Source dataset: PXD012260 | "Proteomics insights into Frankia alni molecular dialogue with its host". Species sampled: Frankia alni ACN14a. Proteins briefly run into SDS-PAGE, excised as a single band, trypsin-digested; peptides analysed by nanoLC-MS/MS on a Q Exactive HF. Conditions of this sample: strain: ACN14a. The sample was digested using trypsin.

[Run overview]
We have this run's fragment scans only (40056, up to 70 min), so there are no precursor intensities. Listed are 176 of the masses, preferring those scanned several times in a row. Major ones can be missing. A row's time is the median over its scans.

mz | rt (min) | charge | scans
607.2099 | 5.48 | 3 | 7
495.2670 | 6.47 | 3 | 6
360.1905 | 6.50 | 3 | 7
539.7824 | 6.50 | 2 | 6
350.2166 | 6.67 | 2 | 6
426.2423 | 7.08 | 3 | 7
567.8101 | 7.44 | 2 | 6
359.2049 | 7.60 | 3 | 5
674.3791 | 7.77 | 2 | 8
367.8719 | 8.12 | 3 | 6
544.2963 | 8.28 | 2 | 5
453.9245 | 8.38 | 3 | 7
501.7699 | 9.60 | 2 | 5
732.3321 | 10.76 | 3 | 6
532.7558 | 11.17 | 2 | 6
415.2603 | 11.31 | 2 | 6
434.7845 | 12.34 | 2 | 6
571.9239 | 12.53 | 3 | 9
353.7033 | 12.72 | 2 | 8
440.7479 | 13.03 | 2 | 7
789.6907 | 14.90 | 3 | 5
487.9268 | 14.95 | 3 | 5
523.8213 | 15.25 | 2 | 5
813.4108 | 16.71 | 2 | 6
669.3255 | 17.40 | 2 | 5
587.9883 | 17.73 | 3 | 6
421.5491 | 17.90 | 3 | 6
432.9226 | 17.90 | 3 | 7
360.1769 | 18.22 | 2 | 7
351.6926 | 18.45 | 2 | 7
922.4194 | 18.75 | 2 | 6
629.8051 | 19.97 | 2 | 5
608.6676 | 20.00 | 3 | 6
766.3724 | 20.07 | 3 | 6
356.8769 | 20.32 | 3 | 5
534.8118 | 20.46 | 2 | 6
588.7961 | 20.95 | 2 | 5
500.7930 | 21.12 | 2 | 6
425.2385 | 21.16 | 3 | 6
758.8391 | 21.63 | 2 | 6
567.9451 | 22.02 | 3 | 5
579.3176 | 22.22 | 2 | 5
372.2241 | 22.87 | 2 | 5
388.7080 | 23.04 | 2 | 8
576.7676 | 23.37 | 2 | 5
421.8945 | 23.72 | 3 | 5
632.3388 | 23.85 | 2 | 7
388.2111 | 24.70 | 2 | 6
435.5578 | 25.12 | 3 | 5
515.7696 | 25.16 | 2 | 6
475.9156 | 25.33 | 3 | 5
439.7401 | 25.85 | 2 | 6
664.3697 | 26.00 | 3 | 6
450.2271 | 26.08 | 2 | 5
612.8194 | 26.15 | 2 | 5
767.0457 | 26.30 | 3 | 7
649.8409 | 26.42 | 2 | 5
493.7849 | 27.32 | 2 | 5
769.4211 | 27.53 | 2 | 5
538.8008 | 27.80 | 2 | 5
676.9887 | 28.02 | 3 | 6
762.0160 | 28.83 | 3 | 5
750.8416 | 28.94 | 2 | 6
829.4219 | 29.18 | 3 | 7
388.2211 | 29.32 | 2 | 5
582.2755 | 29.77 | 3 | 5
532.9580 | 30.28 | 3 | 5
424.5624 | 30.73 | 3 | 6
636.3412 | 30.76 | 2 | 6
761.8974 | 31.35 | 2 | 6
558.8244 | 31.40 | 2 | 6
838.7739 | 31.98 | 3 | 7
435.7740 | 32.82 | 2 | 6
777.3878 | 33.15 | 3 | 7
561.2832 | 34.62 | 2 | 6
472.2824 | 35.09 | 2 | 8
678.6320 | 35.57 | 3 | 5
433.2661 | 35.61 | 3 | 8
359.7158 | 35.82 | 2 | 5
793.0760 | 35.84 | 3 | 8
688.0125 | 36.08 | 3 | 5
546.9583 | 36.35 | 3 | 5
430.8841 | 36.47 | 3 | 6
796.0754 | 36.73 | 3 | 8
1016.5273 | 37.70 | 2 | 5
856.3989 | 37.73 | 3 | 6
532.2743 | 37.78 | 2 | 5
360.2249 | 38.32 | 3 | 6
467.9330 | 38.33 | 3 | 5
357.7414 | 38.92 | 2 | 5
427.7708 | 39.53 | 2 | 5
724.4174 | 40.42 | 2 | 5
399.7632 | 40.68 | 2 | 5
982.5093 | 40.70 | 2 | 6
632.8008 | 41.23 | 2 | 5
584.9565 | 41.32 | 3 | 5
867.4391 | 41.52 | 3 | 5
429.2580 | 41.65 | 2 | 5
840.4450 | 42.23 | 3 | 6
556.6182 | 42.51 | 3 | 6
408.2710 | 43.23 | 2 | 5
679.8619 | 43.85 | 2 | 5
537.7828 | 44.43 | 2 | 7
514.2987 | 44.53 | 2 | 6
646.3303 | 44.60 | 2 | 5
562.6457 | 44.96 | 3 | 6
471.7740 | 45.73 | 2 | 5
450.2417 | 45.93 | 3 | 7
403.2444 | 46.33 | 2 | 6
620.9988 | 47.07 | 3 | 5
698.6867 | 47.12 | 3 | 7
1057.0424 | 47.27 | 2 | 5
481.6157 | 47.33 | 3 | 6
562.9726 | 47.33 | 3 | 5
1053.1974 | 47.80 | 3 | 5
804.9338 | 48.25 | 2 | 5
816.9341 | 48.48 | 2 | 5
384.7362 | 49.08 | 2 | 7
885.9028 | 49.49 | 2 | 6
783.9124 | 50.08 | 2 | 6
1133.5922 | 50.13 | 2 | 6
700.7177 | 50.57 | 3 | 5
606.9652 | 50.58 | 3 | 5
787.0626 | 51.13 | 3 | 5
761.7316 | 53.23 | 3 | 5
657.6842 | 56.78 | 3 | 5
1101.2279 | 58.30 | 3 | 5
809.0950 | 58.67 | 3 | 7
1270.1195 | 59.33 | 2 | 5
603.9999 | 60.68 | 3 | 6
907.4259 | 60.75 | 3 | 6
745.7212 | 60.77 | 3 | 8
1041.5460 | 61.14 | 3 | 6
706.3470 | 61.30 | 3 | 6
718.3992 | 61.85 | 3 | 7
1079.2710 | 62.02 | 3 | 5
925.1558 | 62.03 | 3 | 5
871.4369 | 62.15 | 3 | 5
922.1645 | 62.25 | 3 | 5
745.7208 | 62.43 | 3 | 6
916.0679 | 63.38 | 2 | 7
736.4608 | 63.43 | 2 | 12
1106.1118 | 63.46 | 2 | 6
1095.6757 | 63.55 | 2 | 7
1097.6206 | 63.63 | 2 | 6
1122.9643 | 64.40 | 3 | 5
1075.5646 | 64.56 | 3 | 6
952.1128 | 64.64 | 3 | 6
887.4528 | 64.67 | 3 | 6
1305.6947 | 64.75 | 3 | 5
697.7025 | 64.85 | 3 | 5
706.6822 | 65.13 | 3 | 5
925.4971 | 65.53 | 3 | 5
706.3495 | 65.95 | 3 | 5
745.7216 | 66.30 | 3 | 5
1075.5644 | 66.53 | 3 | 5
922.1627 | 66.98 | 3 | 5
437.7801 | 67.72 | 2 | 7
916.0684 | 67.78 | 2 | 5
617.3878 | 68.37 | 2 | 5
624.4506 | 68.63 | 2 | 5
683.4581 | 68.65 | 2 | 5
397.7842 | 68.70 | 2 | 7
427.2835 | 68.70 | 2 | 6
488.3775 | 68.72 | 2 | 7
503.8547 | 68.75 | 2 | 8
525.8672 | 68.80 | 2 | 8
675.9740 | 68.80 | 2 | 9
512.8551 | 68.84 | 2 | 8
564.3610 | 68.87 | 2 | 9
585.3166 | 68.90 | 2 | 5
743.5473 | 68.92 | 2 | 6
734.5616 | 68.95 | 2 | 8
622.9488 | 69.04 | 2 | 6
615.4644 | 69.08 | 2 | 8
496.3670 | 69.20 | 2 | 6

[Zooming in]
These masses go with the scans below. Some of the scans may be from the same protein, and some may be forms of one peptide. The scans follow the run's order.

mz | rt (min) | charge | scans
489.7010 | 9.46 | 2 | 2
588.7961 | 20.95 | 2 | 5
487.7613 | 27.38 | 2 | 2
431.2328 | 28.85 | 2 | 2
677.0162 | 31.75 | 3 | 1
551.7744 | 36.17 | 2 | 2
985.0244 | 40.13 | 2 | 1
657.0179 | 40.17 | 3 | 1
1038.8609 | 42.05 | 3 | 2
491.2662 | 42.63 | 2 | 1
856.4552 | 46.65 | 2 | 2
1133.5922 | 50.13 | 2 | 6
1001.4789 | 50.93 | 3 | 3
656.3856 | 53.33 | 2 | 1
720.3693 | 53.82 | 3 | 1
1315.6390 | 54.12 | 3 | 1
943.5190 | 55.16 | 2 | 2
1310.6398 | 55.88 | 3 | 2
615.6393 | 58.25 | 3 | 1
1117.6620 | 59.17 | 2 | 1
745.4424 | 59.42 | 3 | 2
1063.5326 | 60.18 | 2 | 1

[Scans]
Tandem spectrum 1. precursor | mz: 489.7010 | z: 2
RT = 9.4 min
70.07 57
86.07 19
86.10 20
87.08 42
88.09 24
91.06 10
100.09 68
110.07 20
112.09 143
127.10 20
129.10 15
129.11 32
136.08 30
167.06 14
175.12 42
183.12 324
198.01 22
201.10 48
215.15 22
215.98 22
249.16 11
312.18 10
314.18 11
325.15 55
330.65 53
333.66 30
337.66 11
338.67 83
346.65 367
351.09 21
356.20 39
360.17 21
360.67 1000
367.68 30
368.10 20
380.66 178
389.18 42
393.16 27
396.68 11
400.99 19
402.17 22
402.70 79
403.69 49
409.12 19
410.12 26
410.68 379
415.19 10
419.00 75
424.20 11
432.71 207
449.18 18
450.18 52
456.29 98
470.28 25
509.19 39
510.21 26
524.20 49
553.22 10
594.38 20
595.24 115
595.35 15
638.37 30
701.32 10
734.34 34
Best hit: no reliable match

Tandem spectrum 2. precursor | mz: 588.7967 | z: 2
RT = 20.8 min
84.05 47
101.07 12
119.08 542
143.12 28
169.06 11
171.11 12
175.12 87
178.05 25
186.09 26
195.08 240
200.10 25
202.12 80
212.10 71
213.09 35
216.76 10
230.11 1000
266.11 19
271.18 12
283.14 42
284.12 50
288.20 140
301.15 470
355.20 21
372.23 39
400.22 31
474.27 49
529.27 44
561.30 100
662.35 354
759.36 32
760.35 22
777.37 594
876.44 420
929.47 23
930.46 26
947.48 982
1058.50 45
Best hit: TQAVDTSGEIR
Posterior probability: 99%
Lower-ranked matches: nothing close
Fragment ions:
84.05 47 E-H2O immonium
101.07 12 Q immonium
119.08 542 ?
143.12 28 int(AV-CO)
169.06 11 ?
171.11 12 int(AV)
175.12 87 y1
178.05 25 ?
186.09 26 ?
195.08 240 ?
200.10 25 int(QA)
202.12 80 a2
212.10 71 b2-H2O
213.09 35 b2-NH3
216.76 10 ?
230.11 1000 b2
266.11 19 ?
271.18 12 y2-NH3
283.14 42 b3-H2O
284.12 50 b3-NH3
288.20 140 y2
301.15 470 b3
355.20 21 ?
372.23 39 a4
400.22 31 b4
474.27 49 y4
529.27 44 y10-H2O^2
561.30 100 y5
662.35 354 y6
759.36 32 y7-H2O
760.35 22 b8
777.37 594 y7
876.44 420 y8
929.47 23 y9-H2O
930.46 26 ?
947.48 982 y9
1058.50 45 y10-NH3

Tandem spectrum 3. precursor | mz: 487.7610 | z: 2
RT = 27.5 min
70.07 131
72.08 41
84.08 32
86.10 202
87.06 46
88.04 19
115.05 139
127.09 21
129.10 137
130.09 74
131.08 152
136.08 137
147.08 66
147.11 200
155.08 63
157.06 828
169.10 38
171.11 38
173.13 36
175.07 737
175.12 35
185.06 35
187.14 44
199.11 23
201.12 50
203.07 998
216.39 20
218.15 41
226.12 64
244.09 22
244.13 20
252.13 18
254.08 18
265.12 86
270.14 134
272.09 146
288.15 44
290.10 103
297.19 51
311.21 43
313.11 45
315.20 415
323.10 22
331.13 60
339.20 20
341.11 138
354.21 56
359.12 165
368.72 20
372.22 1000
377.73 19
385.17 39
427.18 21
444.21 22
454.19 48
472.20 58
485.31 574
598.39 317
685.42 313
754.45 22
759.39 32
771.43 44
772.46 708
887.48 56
Best hit: SDSSLLGPAK
Posterior probability: 99%
Lower-ranked matches: nothing close
Fragment ions:
70.07 131 P immonium
72.08 41 ?
84.08 32 K-NH3 immonium
86.10 202 L/I immonium
87.06 46 ?
88.04 19 D immonium
115.05 139 ?
127.09 21 int(GP-CO)
129.10 137 y1-H2O
130.09 74 y1-NH3
131.08 152 ?
136.08 137 ?
147.08 66 ?
147.11 200 y1
155.08 63 int(GP)
157.06 828 ?
169.10 38 int(PA)
171.11 38 int(LG)
173.13 36 ?
175.07 737 a2
175.12 35 ?
185.06 35 b2-H2O
187.14 44 ?
199.11 23 ?
201.12 50 y2-NH3
203.07 998 b2
216.39 20 ?
218.15 41 y2
226.12 64 int(GPA)
244.09 22 ?
244.13 20 ?
252.13 18 ?
254.08 18 ?
265.12 86 ?
270.14 134 int(SSL-H2O)
272.09 146 b3-H2O
288.15 44 int(SSL)
290.10 103 b3
297.19 51 y3-H2O
311.21 43 ?
313.11 45 ?
315.20 415 y3
323.10 22 ?
331.13 60 ?
339.20 20 int(LGPA)
341.11 138 ?
354.21 56 y4-H2O
359.12 165 b4-H2O
368.72 20 ?
372.22 1000 y4
377.73 19 y8-H2O^2
385.17 39 ?
427.18 21 ?
444.21 22 ?
454.19 48 ?
472.20 58 b5-H2O
485.31 574 y5
598.39 317 y6
685.42 313 y7
754.45 22 y8-H2O
759.39 32 ?
771.43 44 ?
772.46 708 y8
887.48 56 y9

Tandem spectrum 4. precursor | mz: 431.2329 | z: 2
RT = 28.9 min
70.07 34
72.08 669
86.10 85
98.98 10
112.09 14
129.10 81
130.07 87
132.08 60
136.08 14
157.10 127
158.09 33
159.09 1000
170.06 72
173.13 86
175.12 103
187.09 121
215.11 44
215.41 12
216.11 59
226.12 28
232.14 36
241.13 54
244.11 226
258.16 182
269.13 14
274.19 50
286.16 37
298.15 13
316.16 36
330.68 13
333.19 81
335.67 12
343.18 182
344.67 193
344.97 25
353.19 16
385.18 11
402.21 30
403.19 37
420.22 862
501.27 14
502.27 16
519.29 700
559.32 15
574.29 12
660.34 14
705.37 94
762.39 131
Best hit: VGWVSTGR
Posterior probability: 99%
Lower-ranked matches: nothing close
Fragment ions:
70.07 34 ?
72.08 669 V immonium
86.10 85 ?
98.98 10 ?
112.09 14 R-NH3 immonium
129.10 81 a2
130.07 87 ?
132.08 60 ?
136.08 14 ?
157.10 127 b2
158.09 33 y1-NH3
159.09 1000 W immonium
170.06 72 ?
173.13 86 ?
175.12 103 y1
187.09 121 ?
215.11 44 y2-NH3
215.41 12 ?
216.11 59 int(GW-CO)
226.12 28 ?
232.14 36 y2
241.13 54 ?
244.11 226 int(GW)
258.16 182 int(WV-CO)
269.13 14 ?
274.19 50 ?
286.16 37 int(WV)
298.15 13 ?
316.16 36 y3-NH3
330.68 13 ?
333.19 81 y3
335.67 12 ?
343.18 182 b3
344.67 193 y6-NH3^2
344.97 25 ?
353.19 16 y6^2
385.18 11 ?
402.21 30 y4-H2O
403.19 37 y4-NH3
420.22 862 y4
501.27 14 y5-H2O
502.27 16 y5-NH3
519.29 700 y5
559.32 15 ?
574.29 12 ?
660.34 14 ?
705.37 94 y6
762.39 131 y7

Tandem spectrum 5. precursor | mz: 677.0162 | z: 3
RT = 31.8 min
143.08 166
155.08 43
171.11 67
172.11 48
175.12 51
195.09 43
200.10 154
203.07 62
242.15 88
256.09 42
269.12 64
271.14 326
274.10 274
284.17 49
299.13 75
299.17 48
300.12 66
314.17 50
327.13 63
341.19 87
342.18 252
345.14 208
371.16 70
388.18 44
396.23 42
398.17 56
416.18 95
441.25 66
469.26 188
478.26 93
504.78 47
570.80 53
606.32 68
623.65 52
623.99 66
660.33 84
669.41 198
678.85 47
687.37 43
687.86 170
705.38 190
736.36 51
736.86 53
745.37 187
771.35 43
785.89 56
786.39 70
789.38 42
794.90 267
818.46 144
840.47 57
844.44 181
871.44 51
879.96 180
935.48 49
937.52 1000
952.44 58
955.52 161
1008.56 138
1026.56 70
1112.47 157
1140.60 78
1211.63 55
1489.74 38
Best hit: AAQAVVDYANAHLGGLHGHK
Posterior probability: 99%
Lower-ranked matches: nothing close
Fragment ions:
143.08 166 b2
155.08 43 ?
171.11 67 int(AV)
172.11 48 int(AQ-CO)
175.12 51 ?
195.09 43 int(HG)
200.10 154 int(AQ)
203.07 62 ?
242.15 88 ?
256.09 42 ?
269.12 64 ?
271.14 326 b3
274.10 274 ?
284.17 49 y2
299.13 75 ?
299.17 48 int(QAV)
300.12 66 ?
314.17 50 ?
327.13 63 ?
341.19 87 y3
342.18 252 b4
345.14 208 ?
371.16 70 ?
388.18 44 ?
396.23 42 ?
398.17 56 ?
416.18 95 ?
441.25 66 b5
469.26 188 ?
478.26 93 y4
504.78 47 ?
570.80 53 y11^2
606.32 68 y12^2
623.65 52 ?
623.99 66 ?
660.33 84 ?
669.41 198 ?
678.85 47 ?
687.37 43 ?
687.86 170 y13^2
705.38 190 y7
736.36 51 y14-H2O^2
736.86 53 y14-NH3^2
745.37 187 y14^2
771.35 43 ?
785.89 56 y15-H2O^2
786.39 70 y15-NH3^2
789.38 42 ?
794.90 267 y15^2
818.46 144 y8
840.47 57 ?
844.44 181 y16^2
871.44 51 ?
879.96 180 y17^2
935.48 49 y18-NH3^2
937.52 1000 ?
952.44 58 ?
955.52 161 y9
1008.56 138 ?
1026.56 70 y10
1112.47 157 ?
1140.60 78 y11
1211.63 55 y12
1489.74 38 y14
Another precursor seems to contribute: LQC[Carbamidomethyl]YEGLDEAR (2+), giving y1 = 175.12, b2 = 242.15, y6 = 660.33, y7 = 789.38, y8 = 952.44, y9 = 1112.47

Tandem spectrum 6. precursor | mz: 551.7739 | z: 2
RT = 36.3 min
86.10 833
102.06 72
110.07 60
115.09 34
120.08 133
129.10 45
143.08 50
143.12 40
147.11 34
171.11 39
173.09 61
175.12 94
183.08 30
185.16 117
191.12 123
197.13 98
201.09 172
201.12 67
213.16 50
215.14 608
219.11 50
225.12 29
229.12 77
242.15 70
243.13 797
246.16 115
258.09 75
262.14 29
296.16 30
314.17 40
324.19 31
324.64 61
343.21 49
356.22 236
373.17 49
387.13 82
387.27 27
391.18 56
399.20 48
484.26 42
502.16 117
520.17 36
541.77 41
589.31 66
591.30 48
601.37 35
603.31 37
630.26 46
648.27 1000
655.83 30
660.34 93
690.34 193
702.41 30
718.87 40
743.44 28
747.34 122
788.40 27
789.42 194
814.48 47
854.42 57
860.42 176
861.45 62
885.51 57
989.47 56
Best hit: IELVPC[Carbamidomethyl]EDK
Posterior probability: 99%
Lower-ranked matches: nothing close
Fragment ions:
86.10 833 L/I immonium
102.06 72 E immonium
110.07 60 ?
115.09 34 ?
120.08 133 ?
129.10 45 y1-H2O
143.08 50 ?
143.12 40 ?
147.11 34 y1
171.11 39 ?
173.09 61 ?
175.12 94 ?
183.08 30 ?
185.16 117 int(LV-CO)
191.12 123 ?
197.13 98 int(VP)
201.09 172 ?
201.12 67 ?
213.16 50 int(LV)
215.14 608 a2
219.11 50 ?
225.12 29 b2-H2O
229.12 77 ?
242.15 70 ?
243.13 797 b2
246.16 115 ?
258.09 75 int(PC[Carbamidomethyl])
262.14 29 y2
296.16 30 ?
314.17 40 ?
324.19 31 ?
324.64 61 y5^2
343.21 49 ?
356.22 236 b3
373.17 49 y3-H2O
387.13 82 int(PC[Carbamidomethyl]E)
387.27 27 ?
391.18 56 y3
399.20 48 ?
484.26 42 ?
502.16 117 int(PC[Carbamidomethyl]ED)
520.17 36 ?
541.77 41 ?
589.31 66 ?
591.30 48 ?
601.37 35 ?
603.31 37 ?
630.26 46 y5-H2O
648.27 1000 y5
655.83 30 ?
660.34 93 ?
690.34 193 ?
702.41 30 ?
718.87 40 ?
743.44 28 ?
747.34 122 y6
788.40 27 ?
789.42 194 ?
814.48 47 ?
854.42 57 ?
860.42 176 y7
861.45 62 ?
885.51 57 ?
989.47 56 y8

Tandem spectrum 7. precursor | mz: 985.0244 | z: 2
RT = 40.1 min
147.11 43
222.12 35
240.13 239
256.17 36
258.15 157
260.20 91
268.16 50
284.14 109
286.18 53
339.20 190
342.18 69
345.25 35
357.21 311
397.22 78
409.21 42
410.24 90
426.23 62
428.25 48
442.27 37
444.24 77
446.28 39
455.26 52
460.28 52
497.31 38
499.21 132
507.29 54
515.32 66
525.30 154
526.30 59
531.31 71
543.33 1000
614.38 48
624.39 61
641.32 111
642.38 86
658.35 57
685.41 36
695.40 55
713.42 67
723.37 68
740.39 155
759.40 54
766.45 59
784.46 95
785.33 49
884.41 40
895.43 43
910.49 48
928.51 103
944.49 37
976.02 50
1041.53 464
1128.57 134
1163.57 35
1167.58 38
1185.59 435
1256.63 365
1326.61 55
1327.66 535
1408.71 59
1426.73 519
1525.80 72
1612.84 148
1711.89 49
Best hit: EKVSVVAAGSPGQTDPWLK
Posterior probability: 99%
Lower-ranked matches: nothing close
Fragment ions:
147.11 43 y1
222.12 35 ?
240.13 239 b2-H2O
256.17 36 ?
258.15 157 b2
260.20 91 y2
268.16 50 int(VSV-H2O)
284.14 109 int(PW)
286.18 53 int(VSV)
339.20 190 b3-H2O
342.18 69 ?
345.25 35 ?
357.21 311 b3
397.22 78 int(PWL)
409.21 42 ?
410.24 90 ?
426.23 62 b4-H2O
428.25 48 ?
442.27 37 ?
444.24 77 b4
446.28 39 y3
455.26 52 ?
460.28 52 ?
497.31 38 ?
499.21 132 int(PGQTD)
507.29 54 ?
515.32 66 ?
525.30 154 b5-H2O
526.30 59 y4-NH3
531.31 71 ?
543.33 1000 y4
614.38 48 ?
624.39 61 ?
641.32 111 y5-NH3
642.38 86 b6
658.35 57 y5
685.41 36 ?
695.40 55 b7-H2O
713.42 67 b7
723.37 68 ?
740.39 155 ?
759.40 54 y6
766.45 59 b8-H2O
784.46 95 b8
785.33 49 ?
884.41 40 ?
895.43 43 ?
910.49 48 b10-H2O
928.51 103 b10
944.49 37 y8
976.02 50 prec-H2O^2
1041.53 464 y9
1128.57 134 y10
1163.57 35 ?
1167.58 38 y11-H2O
1185.59 435 y11
1256.63 365 y12
1326.61 55 ?
1327.66 535 y13
1408.71 59 b15-H2O
1426.73 519 b15
1525.80 72 y15
1612.84 148 y16
1711.89 49 y17

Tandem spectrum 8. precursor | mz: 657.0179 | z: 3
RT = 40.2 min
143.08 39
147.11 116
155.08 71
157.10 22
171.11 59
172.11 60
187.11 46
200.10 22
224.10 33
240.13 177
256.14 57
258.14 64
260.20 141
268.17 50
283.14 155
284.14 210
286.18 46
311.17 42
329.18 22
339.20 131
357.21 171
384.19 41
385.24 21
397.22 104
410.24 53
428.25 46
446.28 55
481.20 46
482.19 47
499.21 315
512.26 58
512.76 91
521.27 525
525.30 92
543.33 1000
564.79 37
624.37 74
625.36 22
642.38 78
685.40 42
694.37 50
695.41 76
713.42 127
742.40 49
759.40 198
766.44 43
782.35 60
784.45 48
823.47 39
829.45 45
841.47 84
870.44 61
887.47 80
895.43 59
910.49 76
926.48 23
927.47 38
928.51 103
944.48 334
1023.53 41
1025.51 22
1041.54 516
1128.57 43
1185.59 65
The same neutral mass as scan 7, in a different charge state and at about the same time. Shared peaks include that scan's y2, y3, y4, y6, y8, y9, y10 and y11.
Best hit: EKVSVVAAGSPGQTDPWLK
Posterior probability: 99%
Lower-ranked matches: nothing close
Fragment ions:
143.08 39 int(AA)
147.11 116 y1
155.08 71 int(PG)
157.10 22 ?
171.11 59 int(VA)
172.11 60 ?
187.11 46 int(VS)
200.10 22 int(AAG)
224.10 33 ?
240.13 177 b2-H2O
256.14 57 int(PW-CO)
258.14 64 b2
260.20 141 y2
268.17 50 int(VSV-H2O)
283.14 155 int(PGQ)
284.14 210 int(PW)
286.18 46 int(VSV)
311.17 42 ?
329.18 22 ?
339.20 131 b3-H2O
357.21 171 b3
384.19 41 int(PGQT)
385.24 21 int(VSVV)
397.22 104 int(PWL)
410.24 53 ?
428.25 46 ?
446.28 55 y3
481.20 46 ?
482.19 47 ?
499.21 315 int(PGQTD)
512.26 58 y9-H2O^2
512.76 91 y9-NH3^2
521.27 525 y9^2
525.30 92 b5-H2O
543.33 1000 y4
564.79 37 y10^2
624.37 74 b6-H2O
625.36 22 b6-NH3
642.38 78 b6
685.40 42 ?
694.37 50 ?
695.41 76 b7-H2O
713.42 127 b7
742.40 49 ?
759.40 198 y6
766.44 43 b8-H2O
782.35 60 ?
784.45 48 b8
823.47 39 b9-H2O
829.45 45 ?
841.47 84 b9
870.44 61 y7-NH3
887.47 80 y7
895.43 59 ?
910.49 76 b10-H2O
926.48 23 y8-H2O
927.47 38 y8-NH3
928.51 103 b10
944.48 334 y8
1023.53 41 y9-H2O
1025.51 22 ?
1041.54 516 y9
1128.57 43 y10
1185.59 65 y11

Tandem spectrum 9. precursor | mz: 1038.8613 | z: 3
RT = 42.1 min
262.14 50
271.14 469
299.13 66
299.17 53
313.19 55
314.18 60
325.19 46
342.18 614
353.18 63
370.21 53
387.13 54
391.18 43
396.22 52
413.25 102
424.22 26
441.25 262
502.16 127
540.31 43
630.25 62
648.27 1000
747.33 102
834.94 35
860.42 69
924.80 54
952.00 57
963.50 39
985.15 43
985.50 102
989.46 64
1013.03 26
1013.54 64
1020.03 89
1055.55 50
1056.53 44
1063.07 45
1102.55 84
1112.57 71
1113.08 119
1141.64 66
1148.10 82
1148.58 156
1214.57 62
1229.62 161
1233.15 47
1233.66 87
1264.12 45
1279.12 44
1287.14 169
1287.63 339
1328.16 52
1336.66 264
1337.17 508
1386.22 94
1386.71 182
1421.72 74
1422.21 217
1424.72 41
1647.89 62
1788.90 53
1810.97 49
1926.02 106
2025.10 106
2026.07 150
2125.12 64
Best hit: AAQAVVDYANAHLGGLHGHKIELVPC[Carbamidomethyl]EDK via the M+2 peak
Posterior probability: 98%
Lower-ranked matches: nothing close
Fragment ions:
262.14 50 y2
271.14 469 b3
299.13 66 ?
299.17 53 int(QAV)
313.19 55 ?
314.18 60 a4
325.19 46 ?
342.18 614 b4
353.18 63 ?
370.21 53 int(AQAV)
387.13 54 int(PC[Carbamidomethyl]E)
391.18 43 y3
396.22 52 ?
413.25 102 a5
424.22 26 b5-NH3
441.25 262 b5
502.16 127 int(PC[Carbamidomethyl]ED)
540.31 43 b6
630.25 62 y5-H2O
648.27 1000 y5
747.33 102 y6
834.94 35 ?
860.42 69 y7
924.80 54 ?
952.00 57 ?
963.50 39 ?
985.15 43 ?
985.50 102 ?
989.46 64 y8
1013.03 26 ?
1013.54 64 ?
1020.03 89 y18^2
1055.55 50 y19^2
1056.53 44 ?
1063.07 45 ?
1102.55 84 y9
1112.57 71 y20^2
1113.08 119 y20^2 M+1
1141.64 66 ?
1148.10 82 y21^2
1148.58 156 ?
1214.57 62 ?
1229.62 161 y22^2
1233.15 47 b24^2
1233.66 87 b24^2 M+1
1264.12 45 ?
1279.12 44 ?
1287.14 169 y23^2
1287.63 339 y23^2 M+1
1328.16 52 y24-NH3^2
1336.66 264 y24^2
1337.17 508 y24^2 M+1
1386.22 94 ?
1386.71 182 ?
1421.72 74 y26^2
1422.21 217 y26^2 M+1
1424.72 41 y12
1647.89 62 ?
1788.90 53 y16
1810.97 49 ?
1926.02 106 ?
2025.10 106 ?
2026.07 150 ?
2125.12 64 ?

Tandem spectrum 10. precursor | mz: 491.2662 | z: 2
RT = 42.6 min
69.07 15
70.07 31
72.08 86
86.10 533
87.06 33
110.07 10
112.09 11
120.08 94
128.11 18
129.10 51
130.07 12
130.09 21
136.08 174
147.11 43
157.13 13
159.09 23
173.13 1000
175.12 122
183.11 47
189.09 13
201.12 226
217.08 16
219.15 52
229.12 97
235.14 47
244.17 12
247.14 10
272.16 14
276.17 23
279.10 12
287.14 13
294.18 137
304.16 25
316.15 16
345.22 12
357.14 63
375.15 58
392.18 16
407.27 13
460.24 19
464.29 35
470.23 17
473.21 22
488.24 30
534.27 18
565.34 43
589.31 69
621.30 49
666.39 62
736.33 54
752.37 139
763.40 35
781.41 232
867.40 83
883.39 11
Best hit: SLDTTGIFK
Posterior probability: 99%
Lower-ranked matches: nothing close
Fragment ions:
69.07 15 ?
70.07 31 ?
72.08 86 ?
86.10 533 L/I immonium
87.06 33 ?
110.07 10 ?
112.09 11 ?
120.08 94 F immonium
128.11 18 ?
129.10 51 y1-H2O
130.07 12 ?
130.09 21 y1-NH3
136.08 174 ?
147.11 43 y1
157.13 13 ?
159.09 23 ?
173.13 1000 a2
175.12 122 ?
183.11 47 b2-H2O
189.09 13 int(DT-CO)
201.12 226 b2
217.08 16 int(DT)
219.15 52 ?
229.12 97 ?
235.14 47 ?
244.17 12 ?
247.14 10 ?
272.16 14 int(TGI)
276.17 23 y2-H2O
279.10 12 ?
287.14 13 ?
294.18 137 y2
304.16 25 ?
316.15 16 b3
345.22 12 ?
357.14 63 ?
375.15 58 int(DTTG)
392.18 16 ?
407.27 13 y3
460.24 19 ?
464.29 35 y4
470.23 17 ?
473.21 22 ?
488.24 30 ?
534.27 18 ?
565.34 43 y5
589.31 69 ?
621.30 49 ?
666.39 62 y6
736.33 54 ?
752.37 139 ?
763.40 35 y7-H2O
781.41 232 y7
867.40 83 ?
883.39 11 ?
Another precursor seems to contribute: IDYVWER (2+), giving y1 = 175.12, b2 = 229.12, y2 = 304.16, b3 = 392.18, y4 = 589.31, y5 = 752.37, y6 = 867.40

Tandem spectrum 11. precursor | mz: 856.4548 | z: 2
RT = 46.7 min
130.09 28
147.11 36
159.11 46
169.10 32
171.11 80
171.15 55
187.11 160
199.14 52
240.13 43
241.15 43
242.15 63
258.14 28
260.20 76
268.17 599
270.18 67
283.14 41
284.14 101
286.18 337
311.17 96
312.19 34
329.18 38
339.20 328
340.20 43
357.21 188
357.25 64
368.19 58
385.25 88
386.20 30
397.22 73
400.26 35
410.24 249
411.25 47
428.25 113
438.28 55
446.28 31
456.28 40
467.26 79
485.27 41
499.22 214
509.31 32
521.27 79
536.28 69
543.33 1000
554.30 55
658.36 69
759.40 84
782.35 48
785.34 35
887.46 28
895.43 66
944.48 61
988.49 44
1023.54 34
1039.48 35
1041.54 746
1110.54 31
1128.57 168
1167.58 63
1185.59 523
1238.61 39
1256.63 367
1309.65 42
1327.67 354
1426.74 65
Compared with scan 8, this peptide measures about 257.14 Da lighter. Shared peaks include scan 8's y4, y6, y7, y8, y9, y9^2, y10 and y11. Shifted by that mass: that scan's b6 to 385.25 (b4 here), b7 to 456.28 (b5 here).
Best hit: VSVVAAGSPGQTDPWLK
Posterior probability: 99%
Lower-ranked matches: nothing close
Fragment ions:
130.09 28 y1-NH3
147.11 36 y1
159.11 46 a2
169.10 32 b2-H2O
171.11 80 int(VA)
171.15 55 int(VV-CO)
187.11 160 b2
199.14 52 int(VV)
240.13 43 ?
241.15 43 ?
242.15 63 int(VAA)
258.14 28 ?
260.20 76 y2
268.17 599 b3-H2O
270.18 67 int(VVA)
283.14 41 int(PGQ)
284.14 101 int(PW)
286.18 337 b3
311.17 96 ?
312.19 34 ?
329.18 38 ?
339.20 328 ?
340.20 43 ?
357.21 188 int(SVVA)
357.25 64 a4
368.19 58 ?
385.25 88 b4
386.20 30 ?
397.22 73 int(PWL)
400.26 35 ?
410.24 249 ?
411.25 47 ?
428.25 113 ?
438.28 55 b5-H2O
446.28 31 y3
456.28 40 b5
467.26 79 ?
485.27 41 ?
499.22 214 int(PGQTD)
509.31 32 b6-H2O
521.27 79 y9^2
536.28 69 ?
543.33 1000 y4
554.30 55 ?
658.36 69 y5
759.40 84 y6
782.35 48 ?
785.34 35 ?
887.46 28 y7
895.43 66 ?
944.48 61 y8
988.49 44 ?
1023.54 34 ?
1039.48 35 ?
1041.54 746 y9
1110.54 31 ?
1128.57 168 y10
1167.58 63 y11-H2O
1185.59 523 y11
1238.61 39 y12-H2O
1256.63 367 y12
1309.65 42 y13-H2O
1327.67 354 y13
1426.74 65 y14

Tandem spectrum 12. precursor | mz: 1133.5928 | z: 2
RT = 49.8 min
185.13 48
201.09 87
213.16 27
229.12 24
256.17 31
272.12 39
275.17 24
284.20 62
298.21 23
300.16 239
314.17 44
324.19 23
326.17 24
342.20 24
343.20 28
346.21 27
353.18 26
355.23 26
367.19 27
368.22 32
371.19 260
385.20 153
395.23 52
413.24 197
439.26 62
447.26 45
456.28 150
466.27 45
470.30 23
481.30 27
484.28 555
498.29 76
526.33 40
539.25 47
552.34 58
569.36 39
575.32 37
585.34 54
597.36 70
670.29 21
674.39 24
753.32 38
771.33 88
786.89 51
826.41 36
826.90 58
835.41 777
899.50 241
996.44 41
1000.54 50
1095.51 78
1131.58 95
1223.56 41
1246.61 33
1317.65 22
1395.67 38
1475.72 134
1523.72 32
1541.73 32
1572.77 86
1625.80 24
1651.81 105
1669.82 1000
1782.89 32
Best hit: AEVIAIPPGTADMTPQVQTAQK
Posterior probability: 99%
Lower-ranked matches: nothing close
Fragment ions:
185.13 48 int(IA)
201.09 87 b2
213.16 27 int(VI)
229.12 24 int(EV)
256.17 31 ?
272.12 39 ?
275.17 24 y2
284.20 62 int(VIA)
298.21 23 int(IAI)
300.16 239 b3
314.17 44 ?
324.19 23 int(EVI-H2O)
326.17 24 ?
342.20 24 int(EVI)
343.20 28 ?
346.21 27 y3
353.18 26 int(PPGT)
355.23 26 ?
367.19 27 ?
368.22 32 ?
371.19 260 ?
385.20 153 ?
395.23 52 b4-H2O
413.24 197 b4
439.26 62 ?
447.26 45 y4
456.28 150 a5
466.27 45 b5-H2O
470.30 23 ?
481.30 27 ?
484.28 555 b5
498.29 76 ?
526.33 40 ?
539.25 47 int(PPGTAD)
552.34 58 ?
569.36 39 a6
575.32 37 y5
585.34 54 ?
597.36 70 b6
670.29 21 ?
674.39 24 y6
753.32 38 ?
771.33 88 ?
786.89 51 y15^2
826.41 36 y16-H2O^2
826.90 58 y16-NH3^2
835.41 777 y16^2
899.50 241 y8
996.44 41 ?
1000.54 50 y9
1095.51 78 ?
1131.58 95 y10
1223.56 41 ?
1246.61 33 y11
1317.65 22 y12
1395.67 38 ?
1475.72 134 y14
1523.72 32 ?
1541.73 32 ?
1572.77 86 y15
1625.80 24 ?
1651.81 105 y16-H2O
1669.82 1000 y16
1782.89 32 y17

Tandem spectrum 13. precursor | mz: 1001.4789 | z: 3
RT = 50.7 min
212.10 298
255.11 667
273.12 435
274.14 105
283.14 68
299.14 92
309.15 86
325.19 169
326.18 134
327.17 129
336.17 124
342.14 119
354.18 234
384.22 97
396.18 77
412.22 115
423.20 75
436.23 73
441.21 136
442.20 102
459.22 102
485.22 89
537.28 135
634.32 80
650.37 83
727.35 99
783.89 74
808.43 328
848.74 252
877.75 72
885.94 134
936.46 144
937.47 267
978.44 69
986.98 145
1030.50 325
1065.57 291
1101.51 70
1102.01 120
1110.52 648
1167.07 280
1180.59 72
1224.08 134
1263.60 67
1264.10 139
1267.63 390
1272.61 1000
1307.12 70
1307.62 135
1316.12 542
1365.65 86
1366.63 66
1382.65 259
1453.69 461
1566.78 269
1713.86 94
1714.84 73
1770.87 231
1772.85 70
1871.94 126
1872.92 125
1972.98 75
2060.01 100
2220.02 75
Best hit: ANSVSPNIC[Carbamidomethyl]STTGFIADSDKEGTLTNFR
Posterior probability: 99%
Lower-ranked matches: nothing close
Fragment ions:
212.10 298 int(PN)
255.11 667 b3-H2O
273.12 435 b3
274.14 105 ?
283.14 68 ?
299.14 92 int(SPN)
309.15 86 ?
325.19 169 int(PNI)
326.18 134 ?
327.17 129 ?
336.17 124 ?
342.14 119 ?
354.18 234 b4-H2O
384.22 97 ?
396.18 77 ?
412.22 115 int(SPNI)
423.20 75 ?
436.23 73 y3
441.21 136 b5-H2O
442.20 102 b5-NH3
459.22 102 b5
485.22 89 int(PNIC[Carbamidomethyl])
537.28 135 y4
634.32 80 y11^2
650.37 83 y5
727.35 99 y13^2
783.89 74 y14^2
808.43 328 y7
848.74 252 ?
877.75 72 ?
885.94 134 y16^2
936.46 144 y17^2
937.47 267 y8
978.44 69 ?
986.98 145 y18^2
1030.50 325 y19^2
1065.57 291 y9
1101.51 70 y20-H2O^2
1102.01 120 y20-NH3^2
1110.52 648 y20^2
1167.07 280 y21^2
1180.59 72 y10
1224.08 134 y22^2
1263.60 67 y23-H2O^2
1264.10 139 y23-NH3^2
1267.63 390 y11
1272.61 1000 y23^2
1307.12 70 y24-H2O^2
1307.62 135 y24-NH3^2
1316.12 542 y24^2
1365.65 86 y25^2
1366.63 66 ?
1382.65 259 y12
1453.69 461 y13
1566.78 269 y14
1713.86 94 y15
1714.84 73 ?
1770.87 231 y16
1772.85 70 ?
1871.94 126 y17
1872.92 125 ?
1972.98 75 y18
2060.01 100 y19
2220.02 75 y20

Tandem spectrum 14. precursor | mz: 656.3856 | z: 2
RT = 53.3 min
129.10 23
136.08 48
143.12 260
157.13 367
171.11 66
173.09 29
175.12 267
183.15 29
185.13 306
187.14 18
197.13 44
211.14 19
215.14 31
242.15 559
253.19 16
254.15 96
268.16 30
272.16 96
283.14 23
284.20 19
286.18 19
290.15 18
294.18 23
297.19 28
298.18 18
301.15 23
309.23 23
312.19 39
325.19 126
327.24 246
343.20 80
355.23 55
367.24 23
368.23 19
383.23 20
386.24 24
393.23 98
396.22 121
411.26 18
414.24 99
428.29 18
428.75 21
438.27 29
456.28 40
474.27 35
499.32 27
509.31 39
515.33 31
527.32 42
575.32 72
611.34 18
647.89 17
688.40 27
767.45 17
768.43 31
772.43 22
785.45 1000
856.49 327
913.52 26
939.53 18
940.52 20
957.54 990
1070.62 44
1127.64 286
Best hit: ALGITAPITALDR
Posterior probability: 99%
Lower-ranked matches: nothing close
Fragment ions:
129.10 23 ?
136.08 48 ?
143.12 260 int(LG-CO)
157.13 367 a2
171.11 66 int(LG)
173.09 29 int(TA)
175.12 267 y1
183.15 29 int(PI-CO)
185.13 306 b2
187.14 18 int(IT-CO)
197.13 44 int(IT-H2O)
211.14 19 int(PI)
215.14 31 int(IT)
242.15 559 b3
253.19 16 ?
254.15 96 int(GIT-H2O)
268.16 30 int(ITA-H2O)
272.16 96 int(GIT)
283.14 23 ?
284.20 19 int(LGI)
286.18 19 int(ITA)
290.15 18 y2
294.18 23 int(PIT-H2O)
297.19 28 ?
298.18 18 ?
301.15 23 ?
309.23 23 ?
312.19 39 int(PIT)
325.19 126 ?
327.24 246 a4
343.20 80 int(GITA)
355.23 55 b4
367.24 23 ?
368.23 19 ?
383.23 20 int(ITAP)
386.24 24 ?
393.23 98 y7^2
396.22 121 ?
411.26 18 ?
414.24 99 ?
428.29 18 a5
428.75 21 y8^2
438.27 29 b5-H2O
456.28 40 b5
474.27 35 y4
499.32 27 a6
509.31 39 b6-H2O
515.33 31 ?
527.32 42 b6
575.32 72 y5
611.34 18 int(PITALD)
647.89 17 ?
688.40 27 y6
767.45 17 y7-H2O
768.43 31 y7-NH3
772.43 22 ?
785.45 1000 y7
856.49 327 y8
913.52 26 ?
939.53 18 y9-H2O
940.52 20 ?
957.54 990 y9
1070.62 44 y10
1127.64 286 y11

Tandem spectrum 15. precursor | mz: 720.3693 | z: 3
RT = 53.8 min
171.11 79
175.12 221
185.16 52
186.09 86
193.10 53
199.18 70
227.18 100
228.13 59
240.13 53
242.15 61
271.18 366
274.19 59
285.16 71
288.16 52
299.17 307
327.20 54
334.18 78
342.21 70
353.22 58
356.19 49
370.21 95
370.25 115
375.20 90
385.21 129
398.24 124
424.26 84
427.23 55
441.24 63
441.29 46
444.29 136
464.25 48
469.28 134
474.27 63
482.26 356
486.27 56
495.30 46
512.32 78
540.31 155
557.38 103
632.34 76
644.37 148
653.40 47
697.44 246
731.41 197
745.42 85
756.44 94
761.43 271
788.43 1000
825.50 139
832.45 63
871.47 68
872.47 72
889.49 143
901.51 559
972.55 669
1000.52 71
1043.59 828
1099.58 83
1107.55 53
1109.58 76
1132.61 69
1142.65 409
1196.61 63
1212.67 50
Best hit: GLKFDAISMSGYQGM[Oxidation]LGLVR
Posterior probability: 99%
Lower-ranked matches: nothing close
Fragment ions:
171.11 79 b2
175.12 221 y1
185.16 52 ?
186.09 86 ?
193.10 53 ?
199.18 70 ?
227.18 100 ?
228.13 59 ?
240.13 53 ?
242.15 61 ?
271.18 366 ?
274.19 59 y2
285.16 71 ?
288.16 52 ?
299.17 307 ?
327.20 54 ?
334.18 78 ?
342.21 70 ?
353.22 58 ?
356.19 49 ?
370.21 95 ?
370.25 115 y3-NH3
375.20 90 ?
385.21 129 ?
398.24 124 ?
424.26 84 ?
427.23 55 ?
441.24 63 ?
441.29 46 ?
444.29 136 y4
464.25 48 ?
469.28 134 ?
474.27 63 ?
482.26 356 ?
486.27 56 ?
495.30 46 ?
512.32 78 ?
540.31 155 ?
557.38 103 y5
632.34 76 b6
644.37 148 ?
653.40 47 ?
697.44 246 y7-CH4SO
731.41 197 ?
745.42 85 b7
756.44 94 ?
761.43 271 y7
788.43 1000 ?
825.50 139 y8-CH4SO
832.45 63 b8
871.47 68 ?
872.47 72 y8-NH3
889.49 143 y8
901.51 559 ?
972.55 669 ?
1000.52 71 ?
1043.59 828 ?
1099.58 83 ?
1107.55 53 b11
1109.58 76 y10
1132.61 69 y11-CH4SO
1142.65 409 ?
1196.61 63 y11
1212.67 50 ?
Another precursor seems to contribute: AGGIVAALGSGLVAER (2+), giving b3 = 186.09, b4 = 299.17, y3 = 375.20, b5 = 398.24, b6 = 469.28, y4 = 474.27, b7 = 540.31, y6 = 644.37, b8 = 653.40, y7 = 731.41, y8 = 788.43, y9 = 901.51, y10 = 972.55, y11 = 1043.59, y12 = 1142.65

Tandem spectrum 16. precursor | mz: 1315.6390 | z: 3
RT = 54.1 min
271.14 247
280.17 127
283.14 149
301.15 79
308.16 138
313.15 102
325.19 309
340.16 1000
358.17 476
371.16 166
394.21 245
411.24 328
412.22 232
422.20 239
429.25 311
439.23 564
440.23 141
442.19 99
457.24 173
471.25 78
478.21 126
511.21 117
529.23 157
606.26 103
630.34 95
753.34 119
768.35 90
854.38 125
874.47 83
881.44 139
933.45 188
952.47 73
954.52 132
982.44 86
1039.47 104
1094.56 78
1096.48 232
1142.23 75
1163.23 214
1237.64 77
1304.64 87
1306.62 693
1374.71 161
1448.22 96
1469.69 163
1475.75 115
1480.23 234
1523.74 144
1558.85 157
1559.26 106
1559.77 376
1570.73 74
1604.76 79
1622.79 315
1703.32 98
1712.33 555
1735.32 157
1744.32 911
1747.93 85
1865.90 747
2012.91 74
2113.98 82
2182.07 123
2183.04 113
Best hit: GVNSVPGTDASPAAIATALHTM[Oxidation]PPTTYPLGGGATFQC[Carbamidomethyl]NGK via the M+1 peak
Posterior probability: 90%
Lower-ranked matches: nothing close
Fragment ions:
271.14 247 b3
280.17 127 ?
283.14 149 ?
301.15 79 y3-NH3
308.16 138 ?
313.15 102 ?
325.19 309 int(PLGG)
340.16 1000 b4-H2O
358.17 476 b4
371.16 166 int(PGTD)
394.21 245 ?
411.24 328 ?
412.22 232 ?
422.20 239 ?
429.25 311 a5
439.23 564 b5-H2O
440.23 141 ?
442.19 99 int(PGTDA)
457.24 173 b5
471.25 78 ?
478.21 126 y4
511.21 117 ?
529.23 157 int(PGTDAS)
606.26 103 y5
630.34 95 ?
753.34 119 y6
768.35 90 ?
854.38 125 y7
874.47 83 ?
881.44 139 ?
933.45 188 y18^2
952.47 73 ?
954.52 132 ?
982.44 86 y9
1039.47 104 y10
1094.56 78 ?
1096.48 232 y11
1142.23 75 ?
1163.23 214 ?
1237.64 77 ?
1304.64 87 ?
1306.62 693 y13
1374.71 161 ?
1448.22 96 y29-CH4SO^2
1469.69 163 y14
1475.75 115 ?
1480.23 234 y29^2
1523.74 144 y30^2
1558.85 157 ?
1559.26 106 y31^2
1559.77 376 y31^2 M+1
1570.73 74 y15
1604.76 79 ?
1622.79 315 ?
1703.32 98 ?
1712.33 555 y35-CH4SO^2
1735.32 157 y35-H2O^2
1744.32 911 y35^2
1747.93 85 ?
1865.90 747 y18
2012.91 74 y19
2113.98 82 y20
2182.07 123 ?
2183.04 113 ?

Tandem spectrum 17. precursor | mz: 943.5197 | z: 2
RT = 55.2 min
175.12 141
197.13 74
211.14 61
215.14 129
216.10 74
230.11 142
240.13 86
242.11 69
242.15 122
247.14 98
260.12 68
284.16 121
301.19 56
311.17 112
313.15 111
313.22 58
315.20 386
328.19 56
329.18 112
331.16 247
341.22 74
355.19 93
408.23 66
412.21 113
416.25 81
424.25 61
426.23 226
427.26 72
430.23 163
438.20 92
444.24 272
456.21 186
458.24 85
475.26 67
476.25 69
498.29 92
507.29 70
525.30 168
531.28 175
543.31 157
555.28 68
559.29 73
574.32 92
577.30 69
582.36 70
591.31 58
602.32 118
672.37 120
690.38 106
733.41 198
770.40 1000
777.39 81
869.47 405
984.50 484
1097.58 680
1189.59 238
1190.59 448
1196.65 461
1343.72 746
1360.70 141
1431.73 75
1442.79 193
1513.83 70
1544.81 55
Best hit: LTSAAVFVIDVPAASEPAK
Posterior probability: 99%
Lower-ranked matches: nothing close
Fragment ions:
175.12 141 ?
197.13 74 b2-H2O
211.14 61 ?
215.14 129 b2
216.10 74 ?
230.11 142 int(SAA)
240.13 86 int(PAA)
242.11 69 int(TSA-H2O)
242.15 122 int(AAV)
247.14 98 int(VF)
260.12 68 int(TSA)
284.16 121 b3-H2O
301.19 56 ?
311.17 112 ?
313.15 111 ?
313.22 58 ?
315.20 386 y3
328.19 56 int(VID)
329.18 112 int(SAAV)
331.16 247 int(TSAA)
341.22 74 ?
355.19 93 b4-H2O
408.23 66 ?
412.21 113 ?
416.25 81 a5
424.25 61 ?
426.23 226 b5-H2O
427.26 72 int(VIDV)
430.23 163 ?
438.20 92 ?
444.24 272 b5
456.21 186 int(PAASE)
458.24 85 ?
475.26 67 int(FVID)
476.25 69 ?
498.29 92 ?
507.29 70 ?
525.30 168 b6-H2O
531.28 175 y5
543.31 157 b6
555.28 68 ?
559.29 73 ?
574.32 92 ?
577.30 69 ?
582.36 70 ?
591.31 58 ?
602.32 118 y6
672.37 120 ?
690.38 106 b7
733.41 198 ?
770.40 1000 y8
777.39 81 ?
869.47 405 y9
984.50 484 y10
1097.58 680 y11
1189.59 238 ?
1190.59 448 ?
1196.65 461 y12
1343.72 746 y13
1360.70 141 ?
1431.73 75 ?
1442.79 193 b15
1513.83 70 y15
1544.81 55 ?

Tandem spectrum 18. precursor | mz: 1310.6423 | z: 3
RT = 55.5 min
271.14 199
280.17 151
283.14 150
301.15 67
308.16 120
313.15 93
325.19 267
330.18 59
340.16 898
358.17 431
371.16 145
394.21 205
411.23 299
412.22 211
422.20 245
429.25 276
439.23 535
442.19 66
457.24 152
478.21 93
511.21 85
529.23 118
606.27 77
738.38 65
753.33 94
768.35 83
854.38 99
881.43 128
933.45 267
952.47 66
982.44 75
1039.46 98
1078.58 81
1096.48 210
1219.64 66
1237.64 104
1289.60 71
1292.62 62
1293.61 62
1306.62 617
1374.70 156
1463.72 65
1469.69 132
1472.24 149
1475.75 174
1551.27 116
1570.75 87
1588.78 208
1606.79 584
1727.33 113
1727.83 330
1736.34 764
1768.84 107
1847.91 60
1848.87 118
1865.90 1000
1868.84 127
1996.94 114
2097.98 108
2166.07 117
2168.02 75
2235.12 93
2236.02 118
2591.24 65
Best hit: GVNSVPGTDASPAAIATALHTMPPTTYPLGGGATFQC[Carbamidomethyl]NGK via the M+2 peak
Posterior probability: 99%
Lower-ranked matches: nothing close
Fragment ions:
271.14 199 b3
280.17 151 ?
283.14 150 ?
301.15 67 y3-NH3
308.16 120 ?
313.15 93 ?
325.19 267 int(PLGG)
330.18 59 a4
340.16 898 b4-H2O
358.17 431 b4
371.16 145 int(PGTD)
394.21 205 ?
411.23 299 ?
412.22 211 ?
422.20 245 ?
429.25 276 a5
439.23 535 b5-H2O
442.19 66 int(PGTDA)
457.24 152 b5
478.21 93 y4
511.21 85 ?
529.23 118 int(PGTDAS)
606.27 77 y5
738.38 65 ?
753.33 94 y6
768.35 83 ?
854.38 99 y7
881.43 128 ?
933.45 267 y18^2
952.47 66 ?
982.44 75 y9
1039.46 98 y10
1078.58 81 ?
1096.48 210 y11
1219.64 66 ?
1237.64 104 ?
1289.60 71 y13-NH3
1292.62 62 ?
1293.61 62 ?
1306.62 617 y13
1374.70 156 ?
1463.72 65 y29-NH3^2
1469.69 132 y14
1472.24 149 y29^2
1475.75 174 ?
1551.27 116 y31^2
1570.75 87 y15
1588.78 208 ?
1606.79 584 ?
1727.33 113 y35-H2O^2
1727.83 330 y35-NH3^2
1736.34 764 y35^2
1768.84 107 y17
1847.91 60 ?
1848.87 118 y18-NH3
1865.90 1000 y18
1868.84 127 ?
1996.94 114 y19
2097.98 108 y20
2166.07 117 ?
2168.02 75 ?
2235.12 93 ?
2236.02 118 ?
2591.24 65 y25

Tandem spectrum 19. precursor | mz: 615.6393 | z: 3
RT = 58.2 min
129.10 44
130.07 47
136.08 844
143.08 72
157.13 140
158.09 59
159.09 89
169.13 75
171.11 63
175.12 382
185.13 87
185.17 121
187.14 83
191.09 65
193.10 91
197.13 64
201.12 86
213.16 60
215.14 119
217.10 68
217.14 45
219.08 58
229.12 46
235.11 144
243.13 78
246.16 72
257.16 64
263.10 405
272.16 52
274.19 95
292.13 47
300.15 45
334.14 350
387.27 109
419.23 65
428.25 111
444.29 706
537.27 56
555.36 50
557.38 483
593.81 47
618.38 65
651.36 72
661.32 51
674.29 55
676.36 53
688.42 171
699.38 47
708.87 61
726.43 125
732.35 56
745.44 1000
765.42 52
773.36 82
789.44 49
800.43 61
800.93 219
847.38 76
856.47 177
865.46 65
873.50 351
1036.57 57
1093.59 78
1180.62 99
Relative to scan 15, this peptide measures about 314.19 Da lighter. The peaks in common include scan 15's y1, y2, y4 and y5.
Best hit: FDAISMSGYQGMLGLVR
Posterior probability: 99%
Lower-ranked matches: nothing close
Fragment ions:
129.10 44 ?
130.07 47 ?
136.08 844 Y immonium
143.08 72 ?
157.13 140 int(AI-CO)
158.09 59 y1-NH3
159.09 89 ?
169.13 75 ?
171.11 63 int(LG)
175.12 382 y1
185.13 87 int(AI)
185.17 121 int(LV-CO)
187.14 83 ?
191.09 65 int(SM-CO)
193.10 91 ?
197.13 64 ?
201.12 86 int(IS)
213.16 60 int(LV)
215.14 119 ?
217.10 68 ?
217.14 45 ?
219.08 58 int(SM)
229.12 46 ?
235.11 144 a2
243.13 78 ?
246.16 72 ?
257.16 64 y2-NH3
263.10 405 b2
272.16 52 int(AIS)
274.19 95 y2
292.13 47 int(YQ)
300.15 45 int(DAI)
334.14 350 b3
387.27 109 y3
419.23 65 ?
428.25 111 ?
444.29 706 y4
537.27 56 ?
555.36 50 ?
557.38 483 y5
593.81 47 ?
618.38 65 ?
651.36 72 ?
661.32 51 ?
674.29 55 ?
676.36 53 ?
688.42 171 y6
699.38 47 ?
708.87 61 ?
726.43 125 ?
732.35 56 ?
745.44 1000 y7
765.42 52 ?
773.36 82 ?
789.44 49 ?
800.43 61 ?
800.93 219 ?
847.38 76 ?
856.47 177 y8-NH3
865.46 65 ?
873.50 351 y8
1036.57 57 y9
1093.59 78 y10
1180.62 99 y11

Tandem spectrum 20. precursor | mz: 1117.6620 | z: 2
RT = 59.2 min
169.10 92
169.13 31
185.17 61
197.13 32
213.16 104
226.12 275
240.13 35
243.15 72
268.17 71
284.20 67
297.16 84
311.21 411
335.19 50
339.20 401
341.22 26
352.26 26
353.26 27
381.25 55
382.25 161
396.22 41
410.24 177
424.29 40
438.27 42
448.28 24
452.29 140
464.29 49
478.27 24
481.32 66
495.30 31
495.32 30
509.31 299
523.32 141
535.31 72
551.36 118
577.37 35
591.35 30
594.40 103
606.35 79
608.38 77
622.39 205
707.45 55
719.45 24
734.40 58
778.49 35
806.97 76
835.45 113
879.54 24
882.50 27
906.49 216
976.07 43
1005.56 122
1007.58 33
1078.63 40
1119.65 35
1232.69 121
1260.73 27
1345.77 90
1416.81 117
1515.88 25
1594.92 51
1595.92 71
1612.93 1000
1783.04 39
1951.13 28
Best hit: IVAPAGIPVALNLVATQASLSTK
Posterior probability: 99%
Lower-ranked matches: nothing close
Fragment ions:
169.10 92 int(AP)
169.13 31 int(PV-CO)
185.17 61 a2
197.13 32 int(PV)
213.16 104 b2
226.12 275 int(PAG)
240.13 35 int(APA)
243.15 72 ?
268.17 71 int(VAP)
284.20 67 b3
297.16 84 int(APAG)
311.21 411 ?
335.19 50 y3
339.20 401 int(VAPA)
341.22 26 int(LNL)
352.26 26 ?
353.26 27 a4
381.25 55 b4
382.25 161 ?
396.22 41 ?
410.24 177 ?
424.29 40 a5
438.27 42 ?
448.28 24 y4
452.29 140 b5
464.29 49 ?
478.27 24 ?
481.32 66 a6
495.30 31 ?
495.32 30 ?
509.31 299 b6
523.32 141 ?
535.31 72 y5
551.36 118 ?
577.37 35 ?
591.35 30 ?
594.40 103 a7
606.35 79 y6
608.38 77 int(PVALNL)
622.39 205 b7
707.45 55 ?
719.45 24 b8
734.40 58 y7
778.49 35 ?
806.97 76 y16^2
835.45 113 y8
879.54 24 ?
882.50 27 ?
906.49 216 y9
976.07 43 y20^2
1005.56 122 y10
1007.58 33 ?
1078.63 40 ?
1119.65 35 ?
1232.69 121 y12
1260.73 27 ?
1345.77 90 y13
1416.81 117 y14
1515.88 25 y15
1594.92 51 y16-H2O
1595.92 71 y16-NH3
1612.93 1000 y16
1783.04 39 y18
1951.13 28 y20

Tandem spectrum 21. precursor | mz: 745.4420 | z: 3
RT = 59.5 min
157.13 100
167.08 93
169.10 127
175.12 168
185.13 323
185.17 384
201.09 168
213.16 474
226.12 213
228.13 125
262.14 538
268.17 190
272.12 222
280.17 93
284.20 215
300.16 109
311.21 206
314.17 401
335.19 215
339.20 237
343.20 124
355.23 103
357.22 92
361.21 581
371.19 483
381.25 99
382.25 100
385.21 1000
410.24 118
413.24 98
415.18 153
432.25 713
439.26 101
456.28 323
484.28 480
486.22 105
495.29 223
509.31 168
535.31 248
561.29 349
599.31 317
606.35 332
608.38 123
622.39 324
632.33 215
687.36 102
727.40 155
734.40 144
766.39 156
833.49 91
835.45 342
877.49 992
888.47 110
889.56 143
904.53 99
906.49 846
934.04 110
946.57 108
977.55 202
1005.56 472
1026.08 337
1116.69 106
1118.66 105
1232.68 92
Same neutral mass as scan 20, in a different charge state and at about the same time. The peaks in common include scan 20's y3, y5, y6, y7, y8, y9, y10 and y12.
Best hit: IVAPAGIPVALNLVATQASLSTK
Posterior probability: 99%
Lower-ranked matches: nothing close
Fragment ions:
157.13 100 ?
167.08 93 ?
169.10 127 ?
175.12 168 ?
185.13 323 ?
185.17 384 a2
201.09 168 ?
213.16 474 b2
226.12 213 int(PAG)
228.13 125 ?
262.14 538 ?
268.17 190 int(VAP)
272.12 222 ?
280.17 93 ?
284.20 215 b3
300.16 109 ?
311.21 206 ?
314.17 401 ?
335.19 215 y3
339.20 237 int(VAPA)
343.20 124 ?
355.23 103 ?
357.22 92 ?
361.21 581 ?
371.19 483 ?
381.25 99 b4
382.25 100 ?
385.21 1000 ?
410.24 118 ?
413.24 98 ?
415.18 153 ?
432.25 713 ?
439.26 101 ?
456.28 323 ?
484.28 480 ?
486.22 105 ?
495.29 223 int(PVALN)
509.31 168 b6
535.31 248 y5
561.29 349 ?
599.31 317 ?
606.35 332 y6
608.38 123 int(PVALNL)
622.39 324 b7
632.33 215 ?
687.36 102 ?
727.40 155 ?
734.40 144 y7
766.39 156 ?
833.49 91 ?
835.45 342 y8
877.49 992 ?
888.47 110 y9-H2O
889.56 143 b10
904.53 99 ?
906.49 846 y9
934.04 110 ?
946.57 108 ?
977.55 202 ?
1005.56 472 y10
1026.08 337 ?
1116.69 106 b12
1118.66 105 ?
1232.68 92 y12

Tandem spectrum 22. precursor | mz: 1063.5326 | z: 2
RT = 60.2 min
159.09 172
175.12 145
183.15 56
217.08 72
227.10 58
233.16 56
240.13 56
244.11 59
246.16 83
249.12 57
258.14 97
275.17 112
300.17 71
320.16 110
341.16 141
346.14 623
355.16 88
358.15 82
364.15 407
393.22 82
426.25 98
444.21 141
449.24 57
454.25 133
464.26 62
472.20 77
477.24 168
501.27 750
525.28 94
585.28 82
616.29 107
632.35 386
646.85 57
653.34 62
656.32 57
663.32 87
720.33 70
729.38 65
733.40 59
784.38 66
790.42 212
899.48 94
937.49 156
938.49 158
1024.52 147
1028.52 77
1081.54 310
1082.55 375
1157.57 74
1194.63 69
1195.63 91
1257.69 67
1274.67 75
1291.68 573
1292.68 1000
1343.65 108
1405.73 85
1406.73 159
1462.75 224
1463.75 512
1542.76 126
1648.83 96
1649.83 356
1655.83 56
Best hit: DTFIWGNPLGSFGTPAAFAR via the M+1 peak
Posterior probability: 98%
Lower-ranked matches: nothing close
Fragment ions:
159.09 172 W immonium
175.12 145 y1
183.15 56 ?
217.08 72 b2
227.10 58 ?
233.16 56 ?
240.13 56 int(PAA)
244.11 59 int(WG)
246.16 83 y2
249.12 57 int(TF)
258.14 97 int(LGS)
275.17 112 ?
300.17 71 int(IW)
320.16 110 ?
341.16 141 ?
346.14 623 b3-H2O
355.16 88 ?
358.15 82 int(WGN)
364.15 407 b3
393.22 82 y3
426.25 98 ?
444.21 141 ?
449.24 57 a4
454.25 133 ?
464.26 62 y4
472.20 77 ?
477.24 168 b4
501.27 750 ?
525.28 94 ?
585.28 82 ?
616.29 107 ?
632.35 386 y6
646.85 57 ?
653.34 62 ?
656.32 57 ?
663.32 87 b5
720.33 70 b6
729.38 65 ?
733.40 59 y7
784.38 66 ?
790.42 212 y8
899.48 94 ?
937.49 156 y9
938.49 158 y9 M+1
1024.52 147 y10
1028.52 77 ?
1081.54 310 y11
1082.55 375 y11 M+1
1157.57 74 ?
1194.63 69 y12
1195.63 91 y12 M+1
1257.69 67 ?
1274.67 75 ?
1291.68 573 y13
1292.68 1000 y13 M+1
1343.65 108 ?
1405.73 85 y14
1406.73 159 y14 M+1
1462.75 224 y15
1463.75 512 y15 M+1
1542.76 126 ?
1648.83 96 y16
1649.83 356 y16 M+1
1655.83 56 ?

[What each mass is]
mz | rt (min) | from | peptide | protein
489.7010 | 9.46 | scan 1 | unknown | -
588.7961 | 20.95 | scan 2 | TQAVDTSGEIR | Branched-chain amino acid ABC transporter, amino acid-binding protein (Q0RJZ0)
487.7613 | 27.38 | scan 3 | SDSSLLGPAK | Branched-chain amino acid ABC transporter, amino acid-binding protein (Q0RJZ0)
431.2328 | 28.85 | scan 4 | VGWVSTGR | Branched-chain amino acid ABC transporter, amino acid-binding protein (Q0RJZ0)
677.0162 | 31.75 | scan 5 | AAQAVVDYANAHLGGLHGHK | Branched-chain amino acid ABC transporter, amino acid-binding protein (Q0RJZ0)
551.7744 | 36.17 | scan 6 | IELVPC[Carbamidomethyl]EDK | Branched-chain amino acid ABC transporter, amino acid-binding protein (Q0RJZ0)
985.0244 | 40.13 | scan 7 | EKVSVVAAGSPGQTDPWLK | Branched-chain amino acid ABC transporter, amino acid-binding protein (Q0RJZ0)
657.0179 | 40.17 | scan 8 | EKVSVVAAGSPGQTDPWLK | Branched-chain amino acid ABC transporter, amino acid-binding protein (Q0RJZ0)
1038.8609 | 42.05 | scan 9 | AAQAVVDYANAHLGGLHGHKIELVPC[Carbamidomethyl]EDK via the M+2 peak | Branched-chain amino acid ABC transporter, amino acid-binding protein (Q0RJZ0)
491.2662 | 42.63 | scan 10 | SLDTTGIFK | Branched-chain amino acid ABC transporter, amino acid-binding protein (Q0RJZ0)
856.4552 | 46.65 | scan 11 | VSVVAAGSPGQTDPWLK | Branched-chain amino acid ABC transporter, amino acid-binding protein (Q0RJZ0)
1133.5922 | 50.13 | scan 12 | AEVIAIPPGTADMTPQVQTAQK | Branched-chain amino acid ABC transporter, amino acid-binding protein (Q0RJZ0)
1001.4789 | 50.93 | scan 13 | ANSVSPNIC[Carbamidomethyl]STTGFIADSDKEGTLTNFR | Branched-chain amino acid ABC transporter, amino acid-binding protein (Q0RJZ0)
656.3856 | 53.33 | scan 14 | ALGITAPITALDR | Branched-chain amino acid ABC transporter, amino acid-binding protein (Q0RJZ0)
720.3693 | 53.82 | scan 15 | GLKFDAISMSGYQGM[Oxidation]LGLVR | Branched-chain amino acid ABC transporter, amino acid-binding protein (Q0RJZ0)
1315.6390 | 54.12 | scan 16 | GVNSVPGTDASPAAIATALHTM[Oxidation]PPTTYPLGGGATFQC[Carbamidomethyl]NGK via the M+1 peak | Branched-chain amino acid ABC transporter, amino acid-binding protein (Q0RJZ0)
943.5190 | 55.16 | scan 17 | LTSAAVFVIDVPAASEPAK | Branched-chain amino acid ABC transporter, amino acid-binding protein (Q0RJZ0)
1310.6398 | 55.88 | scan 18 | GVNSVPGTDASPAAIATALHTMPPTTYPLGGGATFQC[Carbamidomethyl]NGK via the M+2 peak | Branched-chain amino acid ABC transporter, amino acid-binding protein (Q0RJZ0)
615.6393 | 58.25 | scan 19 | FDAISMSGYQGMLGLVR | Branched-chain amino acid ABC transporter, amino acid-binding protein (Q0RJZ0)
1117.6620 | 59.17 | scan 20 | IVAPAGIPVALNLVATQASLSTK | Branched-chain amino acid ABC transporter, amino acid-binding protein (Q0RJZ0)
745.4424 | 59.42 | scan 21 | IVAPAGIPVALNLVATQASLSTK | Branched-chain amino acid ABC transporter, amino acid-binding protein (Q0RJZ0)
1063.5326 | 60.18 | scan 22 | DTFIWGNPLGSFGTPAAFAR via the M+1 peak | Branched-chain amino acid ABC transporter, amino acid-binding protein (Q0RJZ0)

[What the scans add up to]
- Scans 2, 3, 4, 5, 6, 7, 8, 9, 10, 11, 12, 13, 14, 15, 16, 17, 18, 19, 20, 21 and 22: 18 peptides of Branched-chain amino acid ABC transporter, amino acid-binding protein (FRAAL3527, Q0RJZ0). These scans cover residues 66-75, 84-131, 147-208, 212-230, 244-265, 289-301 and 346-442 of its 446 residues.